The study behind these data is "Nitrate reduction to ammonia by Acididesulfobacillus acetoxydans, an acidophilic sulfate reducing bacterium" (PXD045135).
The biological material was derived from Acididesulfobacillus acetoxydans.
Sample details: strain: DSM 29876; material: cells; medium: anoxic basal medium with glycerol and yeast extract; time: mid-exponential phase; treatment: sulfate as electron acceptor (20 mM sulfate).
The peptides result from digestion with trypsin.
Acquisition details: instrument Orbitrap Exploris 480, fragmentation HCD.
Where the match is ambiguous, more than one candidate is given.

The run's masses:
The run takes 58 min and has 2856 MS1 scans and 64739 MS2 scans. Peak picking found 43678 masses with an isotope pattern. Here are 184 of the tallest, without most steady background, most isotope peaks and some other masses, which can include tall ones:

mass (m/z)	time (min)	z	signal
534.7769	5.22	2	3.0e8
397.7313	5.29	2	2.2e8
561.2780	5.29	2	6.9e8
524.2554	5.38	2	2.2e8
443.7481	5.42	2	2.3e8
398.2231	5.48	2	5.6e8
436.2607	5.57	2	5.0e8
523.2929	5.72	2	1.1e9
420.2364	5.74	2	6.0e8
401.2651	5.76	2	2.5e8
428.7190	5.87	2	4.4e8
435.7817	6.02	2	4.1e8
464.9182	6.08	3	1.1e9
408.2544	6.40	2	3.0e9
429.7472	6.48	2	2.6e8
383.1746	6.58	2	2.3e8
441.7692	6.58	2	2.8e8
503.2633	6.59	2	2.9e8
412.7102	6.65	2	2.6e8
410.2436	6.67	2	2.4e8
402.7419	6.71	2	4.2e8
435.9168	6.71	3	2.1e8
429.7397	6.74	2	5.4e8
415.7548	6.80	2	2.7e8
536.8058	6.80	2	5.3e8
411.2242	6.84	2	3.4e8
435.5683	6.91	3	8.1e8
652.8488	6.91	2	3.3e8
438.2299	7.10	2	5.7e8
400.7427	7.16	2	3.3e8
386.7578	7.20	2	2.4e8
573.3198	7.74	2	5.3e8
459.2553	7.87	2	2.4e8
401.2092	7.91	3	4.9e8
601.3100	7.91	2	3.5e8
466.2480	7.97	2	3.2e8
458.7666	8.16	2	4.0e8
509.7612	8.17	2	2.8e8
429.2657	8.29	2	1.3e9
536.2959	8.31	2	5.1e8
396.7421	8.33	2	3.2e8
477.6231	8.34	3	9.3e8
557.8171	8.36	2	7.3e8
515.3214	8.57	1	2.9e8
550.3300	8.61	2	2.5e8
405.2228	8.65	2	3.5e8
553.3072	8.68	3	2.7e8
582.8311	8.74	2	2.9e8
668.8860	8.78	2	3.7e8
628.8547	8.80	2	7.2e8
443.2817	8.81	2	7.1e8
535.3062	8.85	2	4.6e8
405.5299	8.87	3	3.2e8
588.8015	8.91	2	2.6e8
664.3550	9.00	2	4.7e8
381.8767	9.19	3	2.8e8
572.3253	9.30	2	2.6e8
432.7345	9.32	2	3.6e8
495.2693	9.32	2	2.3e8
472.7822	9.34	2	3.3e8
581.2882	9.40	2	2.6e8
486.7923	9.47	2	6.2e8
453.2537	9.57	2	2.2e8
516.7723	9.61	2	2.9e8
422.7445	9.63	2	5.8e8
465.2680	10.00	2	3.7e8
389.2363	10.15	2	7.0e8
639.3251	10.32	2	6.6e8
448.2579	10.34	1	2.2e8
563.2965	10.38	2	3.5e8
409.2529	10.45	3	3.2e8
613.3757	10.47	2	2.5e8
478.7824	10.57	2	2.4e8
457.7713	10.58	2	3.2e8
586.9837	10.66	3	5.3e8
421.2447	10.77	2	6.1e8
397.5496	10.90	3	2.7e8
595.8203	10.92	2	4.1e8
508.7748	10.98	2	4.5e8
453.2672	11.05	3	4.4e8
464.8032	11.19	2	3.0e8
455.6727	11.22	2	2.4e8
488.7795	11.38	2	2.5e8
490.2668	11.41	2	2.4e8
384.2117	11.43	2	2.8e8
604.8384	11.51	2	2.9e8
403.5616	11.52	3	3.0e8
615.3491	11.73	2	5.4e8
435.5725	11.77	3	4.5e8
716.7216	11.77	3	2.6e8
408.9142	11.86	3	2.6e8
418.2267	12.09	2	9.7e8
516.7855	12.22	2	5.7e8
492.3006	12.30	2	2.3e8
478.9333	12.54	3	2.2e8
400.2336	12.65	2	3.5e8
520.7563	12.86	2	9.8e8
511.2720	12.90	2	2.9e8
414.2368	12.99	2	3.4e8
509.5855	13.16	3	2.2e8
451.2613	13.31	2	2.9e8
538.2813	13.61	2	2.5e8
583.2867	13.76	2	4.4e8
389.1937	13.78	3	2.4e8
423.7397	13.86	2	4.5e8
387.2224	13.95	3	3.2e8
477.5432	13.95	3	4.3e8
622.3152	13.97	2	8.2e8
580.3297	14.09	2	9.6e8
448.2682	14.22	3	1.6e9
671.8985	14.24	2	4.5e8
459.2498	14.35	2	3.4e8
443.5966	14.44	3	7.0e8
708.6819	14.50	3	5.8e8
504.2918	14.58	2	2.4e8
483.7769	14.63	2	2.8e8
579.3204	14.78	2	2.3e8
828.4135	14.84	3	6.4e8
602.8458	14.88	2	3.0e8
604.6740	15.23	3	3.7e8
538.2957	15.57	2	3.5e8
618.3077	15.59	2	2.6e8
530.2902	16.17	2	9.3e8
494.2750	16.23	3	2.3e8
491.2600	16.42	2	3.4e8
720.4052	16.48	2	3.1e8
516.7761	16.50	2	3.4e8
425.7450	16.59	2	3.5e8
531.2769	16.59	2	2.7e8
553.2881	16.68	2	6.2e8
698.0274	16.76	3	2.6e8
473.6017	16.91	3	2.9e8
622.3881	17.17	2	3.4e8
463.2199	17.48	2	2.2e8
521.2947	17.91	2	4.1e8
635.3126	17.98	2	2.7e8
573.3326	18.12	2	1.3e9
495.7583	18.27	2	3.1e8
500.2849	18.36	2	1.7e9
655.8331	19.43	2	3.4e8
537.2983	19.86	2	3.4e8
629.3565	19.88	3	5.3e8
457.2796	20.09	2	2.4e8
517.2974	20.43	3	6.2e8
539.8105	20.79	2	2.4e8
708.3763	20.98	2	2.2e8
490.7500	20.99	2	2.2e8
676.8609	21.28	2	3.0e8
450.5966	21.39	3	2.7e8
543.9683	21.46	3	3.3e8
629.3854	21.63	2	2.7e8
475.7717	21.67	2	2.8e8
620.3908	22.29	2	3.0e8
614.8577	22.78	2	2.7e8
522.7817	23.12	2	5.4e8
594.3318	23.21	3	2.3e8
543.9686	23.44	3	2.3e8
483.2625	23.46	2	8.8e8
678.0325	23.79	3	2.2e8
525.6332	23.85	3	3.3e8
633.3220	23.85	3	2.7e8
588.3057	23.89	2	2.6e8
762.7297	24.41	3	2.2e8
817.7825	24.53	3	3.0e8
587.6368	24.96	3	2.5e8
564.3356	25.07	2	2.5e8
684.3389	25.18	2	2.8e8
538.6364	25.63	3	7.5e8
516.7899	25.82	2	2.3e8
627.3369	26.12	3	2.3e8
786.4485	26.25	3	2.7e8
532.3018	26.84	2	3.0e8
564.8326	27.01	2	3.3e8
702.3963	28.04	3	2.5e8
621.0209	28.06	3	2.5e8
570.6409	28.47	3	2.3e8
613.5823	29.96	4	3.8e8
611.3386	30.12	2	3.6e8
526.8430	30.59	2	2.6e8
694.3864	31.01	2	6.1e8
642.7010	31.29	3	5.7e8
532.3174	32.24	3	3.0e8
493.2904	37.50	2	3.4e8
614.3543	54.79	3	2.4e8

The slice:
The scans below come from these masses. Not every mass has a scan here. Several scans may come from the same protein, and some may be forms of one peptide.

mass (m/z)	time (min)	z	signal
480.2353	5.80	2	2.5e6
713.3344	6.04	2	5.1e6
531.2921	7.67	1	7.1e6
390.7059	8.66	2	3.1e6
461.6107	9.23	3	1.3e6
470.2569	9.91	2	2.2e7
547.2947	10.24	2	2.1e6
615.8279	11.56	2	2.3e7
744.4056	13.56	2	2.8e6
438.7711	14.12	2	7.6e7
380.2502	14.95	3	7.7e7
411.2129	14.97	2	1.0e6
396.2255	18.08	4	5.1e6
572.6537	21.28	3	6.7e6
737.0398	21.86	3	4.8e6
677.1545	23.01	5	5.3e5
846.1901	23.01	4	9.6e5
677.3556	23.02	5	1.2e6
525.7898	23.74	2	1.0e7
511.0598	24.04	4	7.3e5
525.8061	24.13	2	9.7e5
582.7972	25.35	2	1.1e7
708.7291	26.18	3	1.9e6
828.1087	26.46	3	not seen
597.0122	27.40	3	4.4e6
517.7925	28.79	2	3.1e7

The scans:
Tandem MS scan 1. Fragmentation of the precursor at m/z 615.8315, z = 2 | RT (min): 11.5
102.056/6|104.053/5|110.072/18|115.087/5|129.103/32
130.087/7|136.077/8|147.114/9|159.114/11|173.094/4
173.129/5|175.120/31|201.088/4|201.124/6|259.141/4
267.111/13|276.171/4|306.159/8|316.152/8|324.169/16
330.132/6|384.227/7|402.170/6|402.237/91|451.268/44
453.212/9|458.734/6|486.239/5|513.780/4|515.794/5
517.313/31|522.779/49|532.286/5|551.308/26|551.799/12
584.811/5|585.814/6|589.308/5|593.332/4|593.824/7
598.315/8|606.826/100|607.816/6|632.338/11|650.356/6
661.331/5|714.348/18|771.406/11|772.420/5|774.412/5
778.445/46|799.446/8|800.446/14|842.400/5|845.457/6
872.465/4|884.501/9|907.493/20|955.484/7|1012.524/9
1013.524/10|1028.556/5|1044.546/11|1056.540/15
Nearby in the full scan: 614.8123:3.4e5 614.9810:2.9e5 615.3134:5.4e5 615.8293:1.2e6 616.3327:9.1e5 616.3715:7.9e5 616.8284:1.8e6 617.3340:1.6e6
ID: EAELRDQLTR, probability 0.99
Peak assignments:
- a1, 102.056
- a2, 173.094
- y1, 175.120
- b2, 201.088
- y2-17, 259.141
- y2, 276.171
- b3, 330.132
- y7^2+, 451.268
- y8^2+, 515.794
- y4, 517.313
- y9^2+, 551.308
- p-18^2+, 606.826
- y5, 632.338
- b6, 714.348
- y6-17, 771.406
- b7, 842.400
- y7-17, 884.501
- b8, 955.484
- b9, 1056.540

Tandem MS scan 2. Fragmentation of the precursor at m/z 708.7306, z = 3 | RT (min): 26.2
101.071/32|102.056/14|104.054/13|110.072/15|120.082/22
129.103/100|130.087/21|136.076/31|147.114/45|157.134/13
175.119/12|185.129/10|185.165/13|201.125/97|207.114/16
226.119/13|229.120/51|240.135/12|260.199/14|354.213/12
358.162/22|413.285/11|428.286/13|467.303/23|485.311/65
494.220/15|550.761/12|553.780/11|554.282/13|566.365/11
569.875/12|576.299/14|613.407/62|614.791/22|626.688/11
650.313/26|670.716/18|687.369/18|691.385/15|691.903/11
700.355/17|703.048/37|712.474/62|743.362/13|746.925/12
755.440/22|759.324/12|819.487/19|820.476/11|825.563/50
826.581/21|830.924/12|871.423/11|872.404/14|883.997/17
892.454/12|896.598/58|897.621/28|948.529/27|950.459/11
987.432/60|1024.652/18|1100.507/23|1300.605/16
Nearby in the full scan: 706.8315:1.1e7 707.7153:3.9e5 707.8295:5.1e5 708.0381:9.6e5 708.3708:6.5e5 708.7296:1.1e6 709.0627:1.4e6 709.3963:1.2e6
ID: DLEEKQEDLQALVKGPALK, probability 0.99
Peak assignments:
- Q immonium, 101.071
- E immonium, 102.056
- y1-18, 129.103
- y1-17, 130.087
- y1, 147.114
- int. AL-28, 157.134
- int. AL, 185.129
- a2, 201.125
- int. GPA, 226.119
- b2, 229.120
- y2, 260.199
- int. KGPA, 354.213
- b3, 358.162
- y8^2+, 413.285
- y4, 428.286
- y5, 485.311
- b8^2+, 494.220
- b9^2+, 550.761
- y6, 613.407
- b10^2+, 614.791
- b11^2+, 650.313
- p-17^3+, 703.048
- y7, 712.474
- b6, 743.362
- y14-17^2+, 746.925
- y14^2+, 755.440
- y15^2+, 819.487
- y8, 825.563
- b7, 872.404
- y9, 896.598
- y17^2+, 948.529
- b8, 987.432
- y10, 1024.652
- b9, 1100.507

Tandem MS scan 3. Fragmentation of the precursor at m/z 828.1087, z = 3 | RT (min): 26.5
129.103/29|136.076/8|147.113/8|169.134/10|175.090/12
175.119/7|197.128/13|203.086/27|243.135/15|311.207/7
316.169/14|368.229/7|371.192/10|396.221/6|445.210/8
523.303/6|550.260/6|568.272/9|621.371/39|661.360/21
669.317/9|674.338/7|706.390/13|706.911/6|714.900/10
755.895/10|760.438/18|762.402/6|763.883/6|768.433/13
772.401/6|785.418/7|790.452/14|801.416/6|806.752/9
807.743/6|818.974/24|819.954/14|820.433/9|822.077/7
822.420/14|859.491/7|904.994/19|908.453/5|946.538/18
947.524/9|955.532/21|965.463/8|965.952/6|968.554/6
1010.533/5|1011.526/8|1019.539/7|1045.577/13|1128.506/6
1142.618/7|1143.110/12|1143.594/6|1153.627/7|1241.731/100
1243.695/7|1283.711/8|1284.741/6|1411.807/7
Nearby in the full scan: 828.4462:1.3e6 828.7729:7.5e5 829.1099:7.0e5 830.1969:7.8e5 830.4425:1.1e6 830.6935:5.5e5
ID: AMLEQTGDGPAGIPVVSVVGKSNAGK, probability 0.99
Peak assignments:
- y1-18, 129.103
- y1, 147.113
- int. PV-28, 169.134
- a2, 175.090
- int. PV, 197.128
- b2, 203.086
- int. LE, 243.135
- b3, 316.169
- int. LEQ, 371.192
- b4, 445.210
- y11^2+, 523.303
- y13^2+, 621.371
- y7, 661.360
- y8, 760.438
- y17^2+, 790.452
- y18^2+, 818.974
- p-17^3+, 822.420
- y9, 859.491
- y20^2+, 904.994
- y10, 946.538
- y21^2+, 955.532
- y22-18^2+, 1010.533
- y22^2+, 1019.539
- b12, 1128.506
- y13, 1241.731
- y15, 1411.807

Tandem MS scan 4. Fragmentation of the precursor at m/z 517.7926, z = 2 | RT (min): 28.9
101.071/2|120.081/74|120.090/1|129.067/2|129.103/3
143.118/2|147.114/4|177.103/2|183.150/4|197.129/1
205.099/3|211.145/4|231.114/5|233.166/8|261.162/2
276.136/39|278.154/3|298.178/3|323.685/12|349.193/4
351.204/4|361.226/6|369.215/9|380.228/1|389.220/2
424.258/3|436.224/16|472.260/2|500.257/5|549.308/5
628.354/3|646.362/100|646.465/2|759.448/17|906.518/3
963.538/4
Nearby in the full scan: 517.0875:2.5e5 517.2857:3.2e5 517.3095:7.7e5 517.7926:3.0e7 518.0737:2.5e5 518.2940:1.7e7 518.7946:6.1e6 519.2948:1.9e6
ID: AGFLPISAMK, probability 0.99
Peak assignments:
- a2, 101.071
- F immonium, 120.081
- b2, 129.067
- y1-18, 129.103
- y1, 147.114
- int. GF-28, 177.103
- int. LP-28, 183.150
- int. GF, 205.099
- int. LP, 211.145
- int. FL-28, 233.166
- int. FL, 261.162
- b3, 276.136
- y2, 278.154
- int. PIS, 298.178
- y6^2+, 323.685
- y3, 349.193
- a4, 361.226
- int. PISA, 369.215
- y7^2+, 380.228
- b4, 389.220
- y4, 436.224
- int. PISAM, 500.257
- y5, 549.308
- y6-18, 628.354
- y6, 646.362
- y7, 759.448
- y8, 906.518
- y9, 963.538

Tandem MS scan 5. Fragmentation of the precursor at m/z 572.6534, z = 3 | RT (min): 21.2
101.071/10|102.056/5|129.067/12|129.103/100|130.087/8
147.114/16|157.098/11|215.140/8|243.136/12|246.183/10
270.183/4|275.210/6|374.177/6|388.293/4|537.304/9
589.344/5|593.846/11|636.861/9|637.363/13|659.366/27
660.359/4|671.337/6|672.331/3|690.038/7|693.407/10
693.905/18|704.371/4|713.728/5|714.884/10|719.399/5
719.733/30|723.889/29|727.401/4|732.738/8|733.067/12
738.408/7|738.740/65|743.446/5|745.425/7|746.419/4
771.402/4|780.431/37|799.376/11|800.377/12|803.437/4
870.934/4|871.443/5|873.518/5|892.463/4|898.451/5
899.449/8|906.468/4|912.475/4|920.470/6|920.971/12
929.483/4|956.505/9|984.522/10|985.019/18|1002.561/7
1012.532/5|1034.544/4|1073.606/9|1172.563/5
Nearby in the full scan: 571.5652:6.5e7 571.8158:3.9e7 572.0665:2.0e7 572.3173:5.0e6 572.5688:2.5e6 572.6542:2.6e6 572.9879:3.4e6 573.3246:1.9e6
ID: GVIEMLAEKNQDIKK, probability 0.99
Peak assignments:
- Q immonium, 101.071
- E immonium, 102.056
- a2, 129.103
- y1-17, 130.087
- y1, 147.114
- b2, 157.098
- int. IE-28, 215.140
- int. IE, 243.136
- b3, 270.183
- y2, 275.210
- int. IEM, 374.177
- y3, 388.293
- y9^2+, 537.304
- y10^2+, 593.846
- y11^2+, 659.366
- y12-18^2+, 714.884
- y12^2+, 723.889
- y6, 745.425
- y13^2+, 780.431
- y7, 873.518
- y8, 1002.561
- y9, 1073.606

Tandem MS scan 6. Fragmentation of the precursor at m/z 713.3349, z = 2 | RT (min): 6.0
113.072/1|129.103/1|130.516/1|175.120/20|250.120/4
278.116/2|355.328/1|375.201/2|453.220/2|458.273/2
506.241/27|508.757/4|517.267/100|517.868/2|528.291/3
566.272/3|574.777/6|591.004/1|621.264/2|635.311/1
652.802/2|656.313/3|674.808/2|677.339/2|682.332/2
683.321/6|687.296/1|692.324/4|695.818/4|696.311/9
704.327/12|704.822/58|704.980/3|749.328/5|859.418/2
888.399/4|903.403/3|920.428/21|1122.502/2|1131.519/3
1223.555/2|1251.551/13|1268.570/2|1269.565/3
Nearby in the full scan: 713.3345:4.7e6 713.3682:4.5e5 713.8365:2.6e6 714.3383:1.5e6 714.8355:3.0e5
ID: NYDKRQDMAER, probability 0.99
Peak assignments:
- y1, 175.120
- a2, 250.120
- b2, 278.116
- y3, 375.201
- y7^2+, 453.220
- y4, 506.241
- y8-17^2+, 508.757
- y8^2+, 517.267
- int. DKRQ, 528.291
- y9-17^2+, 566.272
- y9^2+, 574.777
- y5, 621.264
- y10^2+, 656.313
- b5, 677.339
- p-18^2+, 704.327
- p-17^2+, 704.822
- y6, 749.328
- y7-17, 888.399
- b7-17, 903.403
- b7, 920.428
- b9, 1122.502
- y9-17, 1131.519
- a10, 1223.555
- b10, 1251.551

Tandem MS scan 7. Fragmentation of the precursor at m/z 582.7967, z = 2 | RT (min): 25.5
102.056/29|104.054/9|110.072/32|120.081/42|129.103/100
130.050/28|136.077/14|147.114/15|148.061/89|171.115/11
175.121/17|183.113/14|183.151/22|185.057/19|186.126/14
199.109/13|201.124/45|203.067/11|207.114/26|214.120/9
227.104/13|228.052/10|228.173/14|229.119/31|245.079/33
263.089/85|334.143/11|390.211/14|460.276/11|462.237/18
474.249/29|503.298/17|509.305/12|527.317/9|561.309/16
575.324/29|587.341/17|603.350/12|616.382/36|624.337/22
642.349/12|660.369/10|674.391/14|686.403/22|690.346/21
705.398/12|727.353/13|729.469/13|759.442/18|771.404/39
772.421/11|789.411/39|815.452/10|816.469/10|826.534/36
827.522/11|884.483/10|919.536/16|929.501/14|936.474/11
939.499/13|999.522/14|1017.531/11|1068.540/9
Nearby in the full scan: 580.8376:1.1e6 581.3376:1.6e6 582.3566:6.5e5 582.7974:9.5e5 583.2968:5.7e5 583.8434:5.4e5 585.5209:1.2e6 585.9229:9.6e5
ID: EVVKADFLDE, probability 0.99
Peak assignments:
- a1, 102.056
- F immonium, 120.081
- y1-18, 130.050
- y1, 148.061
- a2, 201.124
- int. VK, 228.173
- b2, 229.119
- y2-18, 245.079
- y2, 263.089
- int. ADF, 334.143
- int. KADF, 462.237
- b5-18, 509.305
- b5, 527.317
- b6-18, 624.337
- b6, 642.349
- b7-18, 771.404
- b7, 789.411
- b8-18, 884.483
- y8, 936.474
- b9-18, 999.522
- b9, 1017.531
Likely interfering peptide: LGELKALGHPILLGASR (3+, m/z 582.36): b2 171.115, y1 175.121, y4 390.211, y5 503.298, y6 616.382, y7 729.469, b9 919.536

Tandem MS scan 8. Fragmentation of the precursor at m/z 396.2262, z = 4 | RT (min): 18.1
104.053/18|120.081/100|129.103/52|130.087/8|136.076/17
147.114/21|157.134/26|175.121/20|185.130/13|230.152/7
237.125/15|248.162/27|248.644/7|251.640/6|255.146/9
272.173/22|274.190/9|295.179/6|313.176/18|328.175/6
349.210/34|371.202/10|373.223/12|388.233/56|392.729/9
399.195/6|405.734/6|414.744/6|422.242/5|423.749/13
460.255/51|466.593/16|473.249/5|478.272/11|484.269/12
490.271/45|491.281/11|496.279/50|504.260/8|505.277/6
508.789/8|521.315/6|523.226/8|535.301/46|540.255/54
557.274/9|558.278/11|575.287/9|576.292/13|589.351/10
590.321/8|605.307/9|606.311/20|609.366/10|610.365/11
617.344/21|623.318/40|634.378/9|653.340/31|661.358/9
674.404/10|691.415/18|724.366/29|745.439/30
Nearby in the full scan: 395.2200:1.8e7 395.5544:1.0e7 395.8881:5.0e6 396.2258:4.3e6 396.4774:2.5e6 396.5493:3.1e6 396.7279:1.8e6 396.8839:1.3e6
ID: LAFRELKTYSTPR, probability 0.99
Peak assignments:
- F immonium, 120.081
- Y immonium, 136.076
- a2, 157.134
- y1, 175.121
- b2, 185.130
- y2-17, 255.146
- y2, 272.173
- y3, 373.223
- y4, 460.255
- y11^3+, 466.593
- y12^3+, 490.271
- int. AFRE, 504.260
- a5, 589.351
- y5-18, 605.307
- b5, 617.344
- y5, 623.318
- y6, 724.366
Likely interfering peptide: GNRPDLFNVR (3+, m/z 396.55): y2 274.190, b3 328.175, y3 388.233, y4 535.301, b5 540.255, b6 653.340

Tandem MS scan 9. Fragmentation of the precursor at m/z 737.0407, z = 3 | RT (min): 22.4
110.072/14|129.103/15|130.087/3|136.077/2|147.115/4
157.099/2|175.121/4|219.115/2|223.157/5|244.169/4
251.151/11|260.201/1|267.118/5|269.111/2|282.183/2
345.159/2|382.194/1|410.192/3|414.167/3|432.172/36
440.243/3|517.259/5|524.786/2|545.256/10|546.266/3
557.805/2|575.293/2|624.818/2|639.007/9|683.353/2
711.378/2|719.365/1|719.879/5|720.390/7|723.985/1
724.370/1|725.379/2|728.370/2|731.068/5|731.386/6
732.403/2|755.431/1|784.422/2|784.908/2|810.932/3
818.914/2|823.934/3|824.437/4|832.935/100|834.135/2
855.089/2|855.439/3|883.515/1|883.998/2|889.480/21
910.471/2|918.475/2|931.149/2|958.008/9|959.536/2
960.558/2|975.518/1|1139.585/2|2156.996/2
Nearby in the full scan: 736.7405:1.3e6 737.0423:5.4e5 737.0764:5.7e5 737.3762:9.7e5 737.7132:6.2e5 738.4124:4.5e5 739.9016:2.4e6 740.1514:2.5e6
ID: YMHLPEAVITTPMREHQR, probability 0.90
Peak assignments:
- H immonium, 110.072
- Y immonium, 136.077
- y1, 175.121
- int. HL-28, 223.157
- int. HL, 251.151
- a2, 267.118
- int. MHL, 382.194
- b3-18, 414.167
- b3, 432.172
- y3, 440.243
- a4, 517.259
- b4, 545.256
- y16^3+, 639.007
- y12-17^2+, 711.378
- y12^2+, 719.879
- y5, 725.379
- y13^2+, 784.422
- y14-18^2+, 823.934
- y14-17^2+, 824.437
- y14^2+, 832.935
- y15^2+, 889.480
- y16^2+, 958.008

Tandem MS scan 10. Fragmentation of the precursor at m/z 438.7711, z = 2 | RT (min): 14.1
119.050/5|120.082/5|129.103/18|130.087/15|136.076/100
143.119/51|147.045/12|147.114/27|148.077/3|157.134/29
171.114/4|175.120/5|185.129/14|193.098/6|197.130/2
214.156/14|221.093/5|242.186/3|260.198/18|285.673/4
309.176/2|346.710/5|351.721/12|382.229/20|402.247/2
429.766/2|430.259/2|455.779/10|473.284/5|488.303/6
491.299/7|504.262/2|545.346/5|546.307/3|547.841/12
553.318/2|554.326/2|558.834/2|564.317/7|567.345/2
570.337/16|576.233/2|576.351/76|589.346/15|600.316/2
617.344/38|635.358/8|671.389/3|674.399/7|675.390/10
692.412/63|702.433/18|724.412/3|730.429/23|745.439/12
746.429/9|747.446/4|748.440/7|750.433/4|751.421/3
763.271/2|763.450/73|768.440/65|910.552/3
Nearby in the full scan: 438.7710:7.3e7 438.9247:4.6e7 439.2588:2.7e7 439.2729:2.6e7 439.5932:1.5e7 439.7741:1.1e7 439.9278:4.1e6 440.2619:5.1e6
ID: LAFRELK, probability 0.99
Peak assignments:
- F immonium, 120.082
- y1-18, 129.103
- y1-17, 130.087
- y1, 147.114
- a2, 157.134
- b2, 185.129
- y2-18, 242.186
- y2, 260.198
- b5^2+, 309.176
- y5^2+, 346.710
- y6^2+, 382.229
- p-18^2+, 429.766
- p-17^2+, 430.259
- b4, 488.303
- int. AFRE, 504.262
- y4, 545.346
- int. FREL, 546.307
- a5, 589.346
- b5-17, 600.316
- b5, 617.344
- y5-18, 674.399
- y5-17, 675.390
- y5, 692.412
- a6, 702.433
- b6, 730.429
- y6-18, 745.439
- y6-17, 746.429
- y6, 763.450

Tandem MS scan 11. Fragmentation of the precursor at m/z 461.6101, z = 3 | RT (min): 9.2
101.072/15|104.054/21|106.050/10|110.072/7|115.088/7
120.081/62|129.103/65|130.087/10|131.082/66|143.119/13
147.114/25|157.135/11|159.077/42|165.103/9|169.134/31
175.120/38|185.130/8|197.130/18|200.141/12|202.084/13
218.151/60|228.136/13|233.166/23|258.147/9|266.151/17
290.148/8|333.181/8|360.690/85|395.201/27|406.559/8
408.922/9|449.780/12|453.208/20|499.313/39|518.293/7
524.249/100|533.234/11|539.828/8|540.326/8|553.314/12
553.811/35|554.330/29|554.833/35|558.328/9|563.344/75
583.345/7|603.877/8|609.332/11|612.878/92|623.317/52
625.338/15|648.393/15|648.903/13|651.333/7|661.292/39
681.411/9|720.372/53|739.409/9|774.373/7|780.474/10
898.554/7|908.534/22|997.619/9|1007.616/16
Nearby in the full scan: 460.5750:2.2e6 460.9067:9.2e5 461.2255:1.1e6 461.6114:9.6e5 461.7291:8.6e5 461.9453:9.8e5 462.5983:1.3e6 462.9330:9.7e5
ID: SAVQVARLPKDAK, probability 0.99
Peak assignments:
- Q immonium, 101.072
- y1-18, 129.103
- y1-17, 130.087
- a2, 131.082
- y1, 147.114
- b2, 159.077
- y2-18, 200.141
- y2, 218.151
- b3, 258.147
- y3, 333.181
- y11^3+, 408.922
- y8^2+, 449.780
- y9^2+, 499.313
- y10-17^2+, 554.833
- y5, 558.328
- y10^2+, 563.344
- b11^2+, 583.345
- y11-18^2+, 603.877
- y11^2+, 612.878
- y12^2+, 648.393
- y8, 898.554
- y9, 997.619

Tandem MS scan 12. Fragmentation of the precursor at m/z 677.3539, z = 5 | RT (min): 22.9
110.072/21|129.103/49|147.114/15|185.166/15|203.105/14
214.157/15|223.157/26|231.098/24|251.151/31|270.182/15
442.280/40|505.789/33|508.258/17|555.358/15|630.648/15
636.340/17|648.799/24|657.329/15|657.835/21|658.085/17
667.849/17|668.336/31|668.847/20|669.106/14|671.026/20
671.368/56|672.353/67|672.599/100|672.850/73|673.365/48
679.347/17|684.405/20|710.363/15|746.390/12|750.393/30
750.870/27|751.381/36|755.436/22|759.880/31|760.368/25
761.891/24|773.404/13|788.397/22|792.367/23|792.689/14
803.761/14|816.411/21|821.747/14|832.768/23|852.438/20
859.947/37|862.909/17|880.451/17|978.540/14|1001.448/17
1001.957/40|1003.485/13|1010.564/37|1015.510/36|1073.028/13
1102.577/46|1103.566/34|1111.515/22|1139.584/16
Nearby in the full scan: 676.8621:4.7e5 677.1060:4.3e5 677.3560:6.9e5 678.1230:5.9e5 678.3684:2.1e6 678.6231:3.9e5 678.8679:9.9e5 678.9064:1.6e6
ID: PQSFEKPAHGSGPPTLAGAGGQAVEPSAAELPVAR at M+1, probability 0.80; PQSFEKPAHGSGPPTLAGAGGQ[Deamidated]AVEPSAAELPVAR, probability 0.10
Deamidation and a 13C precursor both add about 1 Da.
Peak assignments for the leading candidate:
- H immonium, 110.072
- y4, 442.280
- y10^2+, 505.789
- y5, 555.358
- y6, 684.405
- b15-18^2+, 750.870
- y7, 755.436
- b15^2+, 759.880
- b16^2+, 816.411
- b18^2+, 880.451
- y10, 1010.564
- y11, 1139.584

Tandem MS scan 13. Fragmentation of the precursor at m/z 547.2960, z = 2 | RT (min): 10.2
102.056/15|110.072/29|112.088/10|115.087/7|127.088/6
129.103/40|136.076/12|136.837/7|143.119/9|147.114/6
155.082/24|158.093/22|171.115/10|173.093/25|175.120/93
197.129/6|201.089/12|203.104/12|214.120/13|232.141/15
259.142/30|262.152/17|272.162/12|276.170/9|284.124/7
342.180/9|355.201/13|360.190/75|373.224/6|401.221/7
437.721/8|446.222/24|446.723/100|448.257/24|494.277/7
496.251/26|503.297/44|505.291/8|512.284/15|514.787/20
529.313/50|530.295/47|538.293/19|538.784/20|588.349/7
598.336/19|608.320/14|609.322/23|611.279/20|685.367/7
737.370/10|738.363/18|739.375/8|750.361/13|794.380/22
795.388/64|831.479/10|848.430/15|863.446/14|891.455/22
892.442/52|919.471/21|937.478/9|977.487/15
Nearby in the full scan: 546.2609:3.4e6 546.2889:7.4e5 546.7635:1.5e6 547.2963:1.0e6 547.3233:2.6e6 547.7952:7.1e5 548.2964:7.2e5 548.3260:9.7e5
ID: VNLRDSYAR, probability 0.99
Peak assignments:
- R-17 immonium, 112.088
- Y immonium, 136.076
- y1-17, 158.093
- y1, 175.120
- b2, 214.120
- y4, 496.251
- p-18^2+, 538.293
- p-17^2+, 538.784
- b5, 598.336
- y5, 611.279
- b6, 685.367
- y6-17, 750.361
- b7, 848.430
- y7-17, 863.446
- b8, 919.471
- y8-17, 977.487

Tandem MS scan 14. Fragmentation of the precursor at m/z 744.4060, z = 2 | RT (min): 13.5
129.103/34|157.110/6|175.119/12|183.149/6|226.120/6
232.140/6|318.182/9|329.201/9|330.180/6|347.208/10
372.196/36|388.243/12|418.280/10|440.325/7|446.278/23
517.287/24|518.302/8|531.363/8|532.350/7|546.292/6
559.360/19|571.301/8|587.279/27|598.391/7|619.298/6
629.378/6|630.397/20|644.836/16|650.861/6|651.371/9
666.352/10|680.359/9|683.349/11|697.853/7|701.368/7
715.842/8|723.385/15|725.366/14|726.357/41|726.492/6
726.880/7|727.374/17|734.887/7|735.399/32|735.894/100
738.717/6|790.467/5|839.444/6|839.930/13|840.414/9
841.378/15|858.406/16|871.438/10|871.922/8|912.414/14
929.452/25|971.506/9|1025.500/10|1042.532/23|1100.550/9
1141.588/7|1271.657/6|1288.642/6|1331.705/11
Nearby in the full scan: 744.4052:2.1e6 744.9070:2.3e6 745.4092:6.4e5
ID: KAFVLADPEERGR, probability 0.99
Peak assignments:
- y1-18, 157.110
- y1, 175.119
- y2, 232.140
- int. AFV, 318.182
- b3-18, 329.201
- b3-17, 330.180
- b3, 347.208
- y6^2+, 372.196
- y3, 388.243
- a4, 418.280
- b4, 446.278
- y4, 517.287
- a5, 531.363
- b5, 559.360
- y10^2+, 571.301
- b6, 630.397
- y11^2+, 644.836
- y12^2+, 680.359
- y6-18, 725.366
- y6-17, 726.357
- p-18^2+, 735.399
- p-17^2+, 735.894
- y7-17, 841.378
- y7, 858.406
- y8-17, 912.414
- y8, 929.452
- b9, 971.506
- y9-17, 1025.500
- y9, 1042.532
- b10, 1100.550
- y10, 1141.588
- y11-17, 1271.657
- y11, 1288.642

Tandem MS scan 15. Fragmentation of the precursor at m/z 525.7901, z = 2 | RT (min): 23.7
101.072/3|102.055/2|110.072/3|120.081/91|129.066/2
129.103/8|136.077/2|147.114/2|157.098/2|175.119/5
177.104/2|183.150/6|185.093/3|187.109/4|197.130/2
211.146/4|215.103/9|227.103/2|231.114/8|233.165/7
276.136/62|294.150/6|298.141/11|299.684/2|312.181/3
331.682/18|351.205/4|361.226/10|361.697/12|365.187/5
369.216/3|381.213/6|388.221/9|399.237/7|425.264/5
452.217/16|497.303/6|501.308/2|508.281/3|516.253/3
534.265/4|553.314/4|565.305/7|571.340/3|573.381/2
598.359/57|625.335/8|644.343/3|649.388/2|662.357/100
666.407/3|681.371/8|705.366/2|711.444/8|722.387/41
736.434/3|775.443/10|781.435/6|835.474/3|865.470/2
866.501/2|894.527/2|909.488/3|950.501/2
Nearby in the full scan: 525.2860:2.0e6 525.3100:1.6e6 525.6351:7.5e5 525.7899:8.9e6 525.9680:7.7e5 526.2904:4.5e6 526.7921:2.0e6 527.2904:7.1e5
Relative to scan 4, this peptide measures about 16.00 Da heavier. The peaks in common include scan 4's b2, b3 and y1. Shifted by that mass: scan 4's y2 to 294.150, y3 to 365.187, y4 to 452.217, y5 to 565.305, y6 to 662.357.
ID: AGFLPISAM[Oxidation]K, probability 0.99
Peak assignments:
- a2, 101.072
- F immonium, 120.081
- b2, 129.066
- y1-18, 129.103
- y1, 147.114
- int. LP-28, 183.150
- int. LP, 211.146
- b3, 276.136
- y2, 294.150
- y6-64^2+, 299.684
- y6^2+, 331.682
- y3, 365.187
- int. PISA, 369.216
- y7^2+, 388.221
- y4, 452.217
- y5-64, 501.308
- int. PISAM[Oxidation], 516.253
- y5, 565.305
- y6-64, 598.359
- y6-18, 644.343
- y6, 662.357
- y7-64, 711.444
- y7, 775.443
Likely interfering peptide: RIEPGQLDQLLHR (3+, m/z 525.63): y1 175.119, y2 312.181, b3 399.237, y3 425.264, b5 553.314, y5 666.407, b6 681.371, y6 781.435, b8 909.488

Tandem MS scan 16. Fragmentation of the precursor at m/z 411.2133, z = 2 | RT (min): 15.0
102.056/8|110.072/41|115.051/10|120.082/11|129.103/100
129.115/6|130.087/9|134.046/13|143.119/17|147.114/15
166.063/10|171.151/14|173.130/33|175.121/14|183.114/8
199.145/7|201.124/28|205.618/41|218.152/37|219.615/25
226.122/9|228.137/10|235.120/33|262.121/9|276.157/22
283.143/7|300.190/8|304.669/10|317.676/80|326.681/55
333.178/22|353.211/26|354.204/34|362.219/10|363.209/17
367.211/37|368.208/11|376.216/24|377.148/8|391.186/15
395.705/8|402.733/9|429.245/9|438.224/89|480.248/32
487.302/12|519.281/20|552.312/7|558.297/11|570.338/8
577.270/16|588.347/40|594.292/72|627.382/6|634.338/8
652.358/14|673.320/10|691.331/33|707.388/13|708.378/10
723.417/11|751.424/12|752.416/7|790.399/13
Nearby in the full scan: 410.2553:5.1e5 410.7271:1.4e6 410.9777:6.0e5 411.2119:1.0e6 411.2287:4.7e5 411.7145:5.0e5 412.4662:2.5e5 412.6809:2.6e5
ID: GGLNFDAK, probability 0.99
Peak assignments:
- b2, 115.051
- F immonium, 120.082
- y1-18, 129.103
- y1-17, 130.087
- y1, 147.114
- y2-17, 201.124
- y2, 218.152
- b3, 228.137
- y3, 333.178
- y4, 480.248
- y5-17, 577.270
- y5, 594.292
Likely interfering peptide: RGSHITVVVGDKKED (4+, m/z 410.73): y1 134.046, y3 391.186, b4 438.224, y4 519.281, b6 652.358, y6 691.331, b7 751.424, y7 790.399

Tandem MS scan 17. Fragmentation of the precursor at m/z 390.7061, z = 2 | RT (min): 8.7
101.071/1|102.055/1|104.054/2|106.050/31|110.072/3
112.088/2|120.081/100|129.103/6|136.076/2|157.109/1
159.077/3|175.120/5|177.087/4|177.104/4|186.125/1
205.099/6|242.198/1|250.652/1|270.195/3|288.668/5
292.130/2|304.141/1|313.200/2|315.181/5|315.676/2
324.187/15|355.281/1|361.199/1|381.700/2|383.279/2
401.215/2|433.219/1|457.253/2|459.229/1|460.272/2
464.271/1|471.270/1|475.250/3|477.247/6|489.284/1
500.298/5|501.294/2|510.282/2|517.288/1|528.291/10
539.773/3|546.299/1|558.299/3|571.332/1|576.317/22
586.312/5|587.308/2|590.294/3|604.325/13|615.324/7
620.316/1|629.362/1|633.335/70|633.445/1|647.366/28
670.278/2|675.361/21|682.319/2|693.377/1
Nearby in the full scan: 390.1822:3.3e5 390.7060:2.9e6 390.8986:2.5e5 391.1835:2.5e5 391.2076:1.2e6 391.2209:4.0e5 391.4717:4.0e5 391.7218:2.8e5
ID: FGVRGSAS, probability 0.99
Peak assignments:
- y1, 106.050
- R-17 immonium, 112.088
- F immonium, 120.081
- y2-18, 159.077
- y2, 177.087
- a2, 177.104
- b2, 205.099
- int. GVR, 313.200
- p-18^2+, 381.700
- y5-18, 459.229
- b4, 460.272
- y5, 477.247
- b5, 517.288
- y6-18, 558.299
- y6, 576.317
- b6-18, 586.312
- b6-17, 587.308
- b6, 604.325
- y7-18, 615.324
- y7, 633.335
- a7, 647.366
- b7, 675.361

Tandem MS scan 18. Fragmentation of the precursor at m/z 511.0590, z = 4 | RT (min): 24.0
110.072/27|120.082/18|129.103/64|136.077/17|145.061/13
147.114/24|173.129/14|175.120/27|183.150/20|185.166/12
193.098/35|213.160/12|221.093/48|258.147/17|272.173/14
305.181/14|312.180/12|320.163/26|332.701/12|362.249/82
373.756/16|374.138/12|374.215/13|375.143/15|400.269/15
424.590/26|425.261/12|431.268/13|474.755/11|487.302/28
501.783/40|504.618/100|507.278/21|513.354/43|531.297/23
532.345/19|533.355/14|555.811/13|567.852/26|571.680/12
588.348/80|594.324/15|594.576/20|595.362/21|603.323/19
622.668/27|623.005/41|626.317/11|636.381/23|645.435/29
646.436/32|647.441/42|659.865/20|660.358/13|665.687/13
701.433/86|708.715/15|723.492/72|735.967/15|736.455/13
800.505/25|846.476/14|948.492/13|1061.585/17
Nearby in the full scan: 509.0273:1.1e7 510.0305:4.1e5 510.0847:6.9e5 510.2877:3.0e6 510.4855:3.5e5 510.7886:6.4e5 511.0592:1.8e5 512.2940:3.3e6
ID: SGLAEIGHRGGLGIPIIKPR, probability 0.99
Peak assignments:
- H immonium, 110.072
- b2, 145.061
- y1, 175.120
- b3, 258.147
- y2, 272.173
- y6^2+, 362.249
- y3, 400.269
- y4, 513.354
- y16^3+, 571.680
- b13-18^2+, 594.324
- y17^3+, 595.362
- b13^2+, 603.323
- b14^2+, 659.865
- y6, 723.492
- y14^2+, 735.967

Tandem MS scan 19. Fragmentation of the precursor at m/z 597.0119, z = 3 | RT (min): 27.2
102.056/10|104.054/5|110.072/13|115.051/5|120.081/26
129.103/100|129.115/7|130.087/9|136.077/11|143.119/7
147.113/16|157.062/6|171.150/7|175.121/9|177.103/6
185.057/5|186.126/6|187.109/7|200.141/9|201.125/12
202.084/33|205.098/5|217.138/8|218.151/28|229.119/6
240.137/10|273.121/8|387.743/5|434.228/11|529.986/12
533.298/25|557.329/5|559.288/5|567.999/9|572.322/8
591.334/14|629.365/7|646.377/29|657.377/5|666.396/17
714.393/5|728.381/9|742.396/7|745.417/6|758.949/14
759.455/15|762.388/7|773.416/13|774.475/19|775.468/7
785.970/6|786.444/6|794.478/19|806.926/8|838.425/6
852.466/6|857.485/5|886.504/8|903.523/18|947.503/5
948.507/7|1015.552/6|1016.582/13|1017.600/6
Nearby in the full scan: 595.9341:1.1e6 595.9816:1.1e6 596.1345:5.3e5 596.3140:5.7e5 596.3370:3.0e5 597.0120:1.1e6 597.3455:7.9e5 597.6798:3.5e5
ID: SNAGKTTLLEKLVSEAK, probability 0.99
Peak assignments:
- E immonium, 102.056
- y1-18, 129.103
- y1-17, 130.087
- y1, 147.113
- b2-17, 185.057
- int. GK, 186.126
- int. VS, 187.109
- y2-18, 200.141
- y2-17, 201.125
- b2, 202.084
- y2, 218.151
- b3, 273.121
- y7^2+, 387.743
- y4, 434.228
- y15^3+, 529.986
- y5, 533.298
- b6, 559.288
- y16^3+, 567.999
- b11^2+, 572.322
- p-17^3+, 591.334
- y6-17, 629.365
- y6, 646.377
- y12^2+, 666.396
- y14^2+, 758.949
- y14^2+ iso1, 759.455
- b8, 773.416
- y7, 774.475
- y15-17^2+, 785.970
- b15^2+, 786.444
- y15^2+, 794.478
- b9, 886.504
- y8, 903.523
- b10, 1015.552

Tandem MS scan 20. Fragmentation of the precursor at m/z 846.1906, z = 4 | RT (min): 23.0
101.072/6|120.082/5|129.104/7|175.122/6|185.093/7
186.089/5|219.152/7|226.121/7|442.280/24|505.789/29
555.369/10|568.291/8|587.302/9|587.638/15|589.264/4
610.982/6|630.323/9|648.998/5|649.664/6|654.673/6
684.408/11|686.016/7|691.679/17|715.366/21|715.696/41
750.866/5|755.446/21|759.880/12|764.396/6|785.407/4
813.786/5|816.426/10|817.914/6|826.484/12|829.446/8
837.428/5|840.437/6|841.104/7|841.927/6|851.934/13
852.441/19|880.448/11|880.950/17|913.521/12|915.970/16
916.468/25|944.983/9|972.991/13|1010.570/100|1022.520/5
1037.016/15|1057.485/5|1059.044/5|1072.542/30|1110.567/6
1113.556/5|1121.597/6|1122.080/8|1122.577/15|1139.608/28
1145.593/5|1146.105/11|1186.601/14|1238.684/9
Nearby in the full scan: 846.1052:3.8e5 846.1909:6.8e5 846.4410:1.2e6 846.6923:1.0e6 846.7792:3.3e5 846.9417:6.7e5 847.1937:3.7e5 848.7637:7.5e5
ID: PQSFEKPAHGSGPPTLAGAGGQAVEPSAAELPVAR, probability 0.99
Peak assignments:
- Q immonium, 101.072
- F immonium, 120.082
- y1, 175.122
- int. PS, 185.093
- int. GQ, 186.089
- b2, 226.121
- y4, 442.280
- y10^2+, 505.789
- y5, 555.369
- b17^3+, 568.291
- b18^3+, 587.302
- b18^3+ iso1, 587.638
- b5, 589.264
- b19^3+, 610.982
- b21^3+, 648.998
- y6, 684.408
- b22^3+, 691.679
- b23^3+, 715.366
- b23^3+ iso1, 715.696
- b15-18^2+, 750.866
- y7, 755.446
- b15^2+, 759.880
- b16^2+, 816.426
- y8, 826.484
- y18^2+, 840.437
- p-17^4+, 841.927
- b17^2+, 851.934
- b17^2+ iso1, 852.441
- b18^2+, 880.448
- b18^2+ iso1, 880.950
- y9, 913.521
- b19^2+, 915.970
- b19^2+ iso1, 916.468
- b21^2+, 972.991
- y10, 1010.570
- b9, 1022.520
- b22^2+, 1037.016
- b23^2+, 1072.542
- b24-17^2+, 1113.556
- y11-18, 1121.597
- b24^2+, 1122.080
- y11-17, 1122.577
- y11, 1139.608
- b25^2+, 1186.601
- y12, 1238.684

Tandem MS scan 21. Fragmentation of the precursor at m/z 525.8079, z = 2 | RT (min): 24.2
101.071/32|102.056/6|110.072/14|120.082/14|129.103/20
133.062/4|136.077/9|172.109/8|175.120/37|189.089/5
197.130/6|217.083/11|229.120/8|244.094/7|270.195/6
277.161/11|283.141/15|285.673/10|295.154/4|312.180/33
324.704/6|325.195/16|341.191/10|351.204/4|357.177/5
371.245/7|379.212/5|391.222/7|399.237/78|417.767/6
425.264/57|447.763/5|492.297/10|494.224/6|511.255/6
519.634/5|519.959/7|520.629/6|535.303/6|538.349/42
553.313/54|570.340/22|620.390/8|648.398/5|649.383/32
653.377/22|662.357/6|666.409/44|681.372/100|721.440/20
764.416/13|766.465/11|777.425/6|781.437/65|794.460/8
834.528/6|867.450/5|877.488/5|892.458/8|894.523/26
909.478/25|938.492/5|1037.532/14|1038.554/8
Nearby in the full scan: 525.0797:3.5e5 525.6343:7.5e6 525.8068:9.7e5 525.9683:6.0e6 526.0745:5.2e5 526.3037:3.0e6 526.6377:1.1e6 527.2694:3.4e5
ID: SEITKLFGR, probability 0.90
Peak assignments:
- E immonium, 102.056
- F immonium, 120.082
- y1, 175.120
- a2, 189.089
- b2, 217.083
- y3, 379.212
- y7^2+, 417.767
- y4, 492.297
- y5, 620.390
- y6, 721.440
- y7, 834.528
Likely interfering peptide: RIEPGQLDQLLHR (3+, m/z 525.63): b2 270.195, y2 312.180, b3 399.237, y3 425.264, y4 538.349, b5 553.313, y5 666.409, b6 681.372, y6 781.437, b7 794.460, y7 894.523

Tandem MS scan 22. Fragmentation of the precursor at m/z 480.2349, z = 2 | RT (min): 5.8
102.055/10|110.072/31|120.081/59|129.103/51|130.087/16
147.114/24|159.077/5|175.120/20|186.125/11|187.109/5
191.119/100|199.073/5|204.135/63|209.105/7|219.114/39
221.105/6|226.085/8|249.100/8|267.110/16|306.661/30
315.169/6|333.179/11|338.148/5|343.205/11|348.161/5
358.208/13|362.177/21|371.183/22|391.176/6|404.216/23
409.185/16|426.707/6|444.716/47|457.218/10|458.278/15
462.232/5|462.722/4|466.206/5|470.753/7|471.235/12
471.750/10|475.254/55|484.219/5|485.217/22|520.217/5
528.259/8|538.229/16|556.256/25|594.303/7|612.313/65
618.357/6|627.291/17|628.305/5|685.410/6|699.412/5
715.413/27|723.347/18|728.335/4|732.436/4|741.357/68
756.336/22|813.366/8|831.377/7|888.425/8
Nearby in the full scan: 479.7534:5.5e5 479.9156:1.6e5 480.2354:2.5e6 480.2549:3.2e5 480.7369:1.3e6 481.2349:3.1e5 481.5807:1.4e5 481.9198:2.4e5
ID: AFEHAAEGK, probability 0.99
Peak assignments:
- E immonium, 102.055
- H immonium, 110.072
- F immonium, 120.081
- y1-18, 129.103
- y1-17, 130.087
- y1, 147.114
- y2-18, 186.125
- y2-17, 187.109
- a2, 191.119
- y2, 204.135
- int. HA, 209.105
- b2, 219.114
- int. EH-18, 249.100
- int. EH, 267.110
- y6^2+, 306.661
- y3-18, 315.169
- y3, 333.179
- int. EHA, 338.148
- b3, 348.161
- y7-18^2+, 362.177
- y7^2+, 371.183
- y4, 404.216
- int. EHAA, 409.185
- y8^2+, 444.716
- p-18^2+, 471.235
- y5, 475.254
- b4, 485.217
- a5, 528.259
- b5, 556.256
- y6-18, 594.303
- y6, 612.313
- b6, 627.291
- y7-18, 723.347
- y7, 741.357
- b7, 756.336
- y8, 888.425

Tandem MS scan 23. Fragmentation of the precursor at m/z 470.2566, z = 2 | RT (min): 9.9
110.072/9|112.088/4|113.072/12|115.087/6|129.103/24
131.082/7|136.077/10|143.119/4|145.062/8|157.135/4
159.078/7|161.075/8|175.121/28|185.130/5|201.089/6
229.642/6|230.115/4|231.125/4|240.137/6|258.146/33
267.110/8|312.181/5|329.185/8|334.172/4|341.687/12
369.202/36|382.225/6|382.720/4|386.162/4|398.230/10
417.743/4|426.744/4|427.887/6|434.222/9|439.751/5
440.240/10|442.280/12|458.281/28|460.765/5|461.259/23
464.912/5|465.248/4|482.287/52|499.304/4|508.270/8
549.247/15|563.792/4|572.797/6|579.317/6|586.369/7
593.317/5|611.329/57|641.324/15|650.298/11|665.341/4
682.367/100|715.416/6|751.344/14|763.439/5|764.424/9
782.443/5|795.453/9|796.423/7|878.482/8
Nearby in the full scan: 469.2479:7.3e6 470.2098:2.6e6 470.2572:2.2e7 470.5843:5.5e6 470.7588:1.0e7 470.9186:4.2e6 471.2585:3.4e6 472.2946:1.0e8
Compared with scan 18, the neutral mass is about 1101.71 Da lighter. The peaks in common include scan 18's b2, b3 and y1.
ID: SGLAEIGHR, probability 0.99
Peak assignments:
- H immonium, 110.072
- R-17 immonium, 112.088
- b2, 145.062
- int. LA-28, 157.135
- y1, 175.121
- int. LA, 185.130
- int. AE, 201.089
- b3-18, 240.137
- b3, 258.146
- y2, 312.181
- b4, 329.185
- y6^2+, 341.687
- y3, 369.202
- y7^2+, 398.230
- y8^2+, 426.744
- y4, 482.287
- y5-18, 593.317
- y5, 611.329
- y6-17, 665.341
- y6, 682.367
- y7, 795.453

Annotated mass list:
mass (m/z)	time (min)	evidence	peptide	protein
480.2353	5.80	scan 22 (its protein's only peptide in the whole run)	AFEHAAEGK	Alcohol dehydrogenase GroES-like domain protein (A0A8S0Y2J5) (rests on one peptide)
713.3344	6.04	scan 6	NYDKRQDMAER	smpB
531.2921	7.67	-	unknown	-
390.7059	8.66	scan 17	FGVRGSAS	Molybdopterin-guanine dinucleotide biosynthesis protein MobB (A0A8S0X706)
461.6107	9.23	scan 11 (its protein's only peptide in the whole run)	SAVQVARLPKDAK	Enamine/imine deaminase (A0A8S0WFF5) (rests on one peptide)
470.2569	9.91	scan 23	SGLAEIGHR	L-lactate oxidase (A0A8S0VVK2)
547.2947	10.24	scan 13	VNLRDSYAR	smpB
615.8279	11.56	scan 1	EAELRDQLTR	PD-(D/E)XK nuclease family transposase (A0A8S0X265)
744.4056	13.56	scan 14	KAFVLADPEERGR	glyS
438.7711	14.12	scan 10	LAFRELK	glyS
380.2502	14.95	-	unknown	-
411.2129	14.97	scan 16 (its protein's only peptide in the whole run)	GGLNFDAK	xylA (rests on one peptide)
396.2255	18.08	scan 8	LAFRELKTYSTPR	glyS
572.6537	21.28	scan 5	GVIEMLAEKNQDIKK	PD-(D/E)XK nuclease family transposase (A0A8S0X265)
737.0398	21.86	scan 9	YMHLPEAVITTPMREHQR	glyS
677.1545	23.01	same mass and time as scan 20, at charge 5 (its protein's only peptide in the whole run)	PQSFEKPAHGSGPPTLAGAGGQAVEPSAAELPVAR	Glutathione transport system permease protein GsiD (A0A8S0XBC4) (rests on one peptide)
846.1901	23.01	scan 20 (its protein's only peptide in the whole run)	PQSFEKPAHGSGPPTLAGAGGQAVEPSAAELPVAR	Glutathione transport system permease protein GsiD (A0A8S0XBC4) (rests on one peptide)
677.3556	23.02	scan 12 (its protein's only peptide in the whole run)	PQSFEKPAHGSGPPTLAGAGGQAVEPSAAELPVAR at M+1 (uncertain)	Glutathione transport system permease protein GsiD (A0A8S0XBC4) (rests on one peptide)
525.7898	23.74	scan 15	AGFLPISAM[Oxidation]K	Phosphate-binding protein (A0A8S0VW57)
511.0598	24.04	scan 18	SGLAEIGHRGGLGIPIIKPR	L-lactate oxidase (A0A8S0VVK2)
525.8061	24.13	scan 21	SEITKLFGR	smpB
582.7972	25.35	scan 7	EVVKADFLDE	Antitoxin (A0A8S0WXH5)
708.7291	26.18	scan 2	DLEEKQEDLQALVKGPALK	glyS
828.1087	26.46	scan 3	AMLEQTGDGPAGIPVVSVVGKSNAGK	Molybdopterin-guanine dinucleotide biosynthesis protein MobB (A0A8S0X706)
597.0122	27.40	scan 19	SNAGKTTLLEKLVSEAK	Molybdopterin-guanine dinucleotide biosynthesis protein MobB (A0A8S0X706)
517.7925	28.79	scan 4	AGFLPISAMK	Phosphate-binding protein (A0A8S0VW57)

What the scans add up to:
- Scans 1 and 5: 2 peptides of PD-(D/E)XK nuclease family transposase (DEACI_2145, A0A8S0X265). These scans cover residues 212-226 and 248-257 of its 344 residues.
- Scans 2, 8, 9, 10 and 14: 5 peptides of Glycine--tRNA ligase beta subunit (glyS, A0A8S0VYY1). These scans cover residues 39-51, 59-77, 210-222 and 267-284 of its 700 residues.
- Scans 3, 17 and 19: 3 peptides of Molybdopterin-guanine dinucleotide biosynthesis protein MobB (DEACI_0232, A0A8S0X706). These scans cover residues 2-39 and 171-178 of its 178 residues.
- Scans 6, 13 and 21: 3 peptides of SsrA-binding protein (smpB, A0A8S0Y1M9). These scans cover residues 43-51, 88-96 and 128-138 of its 155 residues.
- Scans 18 and 23: 2 peptides of L-lactate oxidase (DEACI_0320, A0A8S0VVK2). These scans cover residues 134-153 of its 348 residues.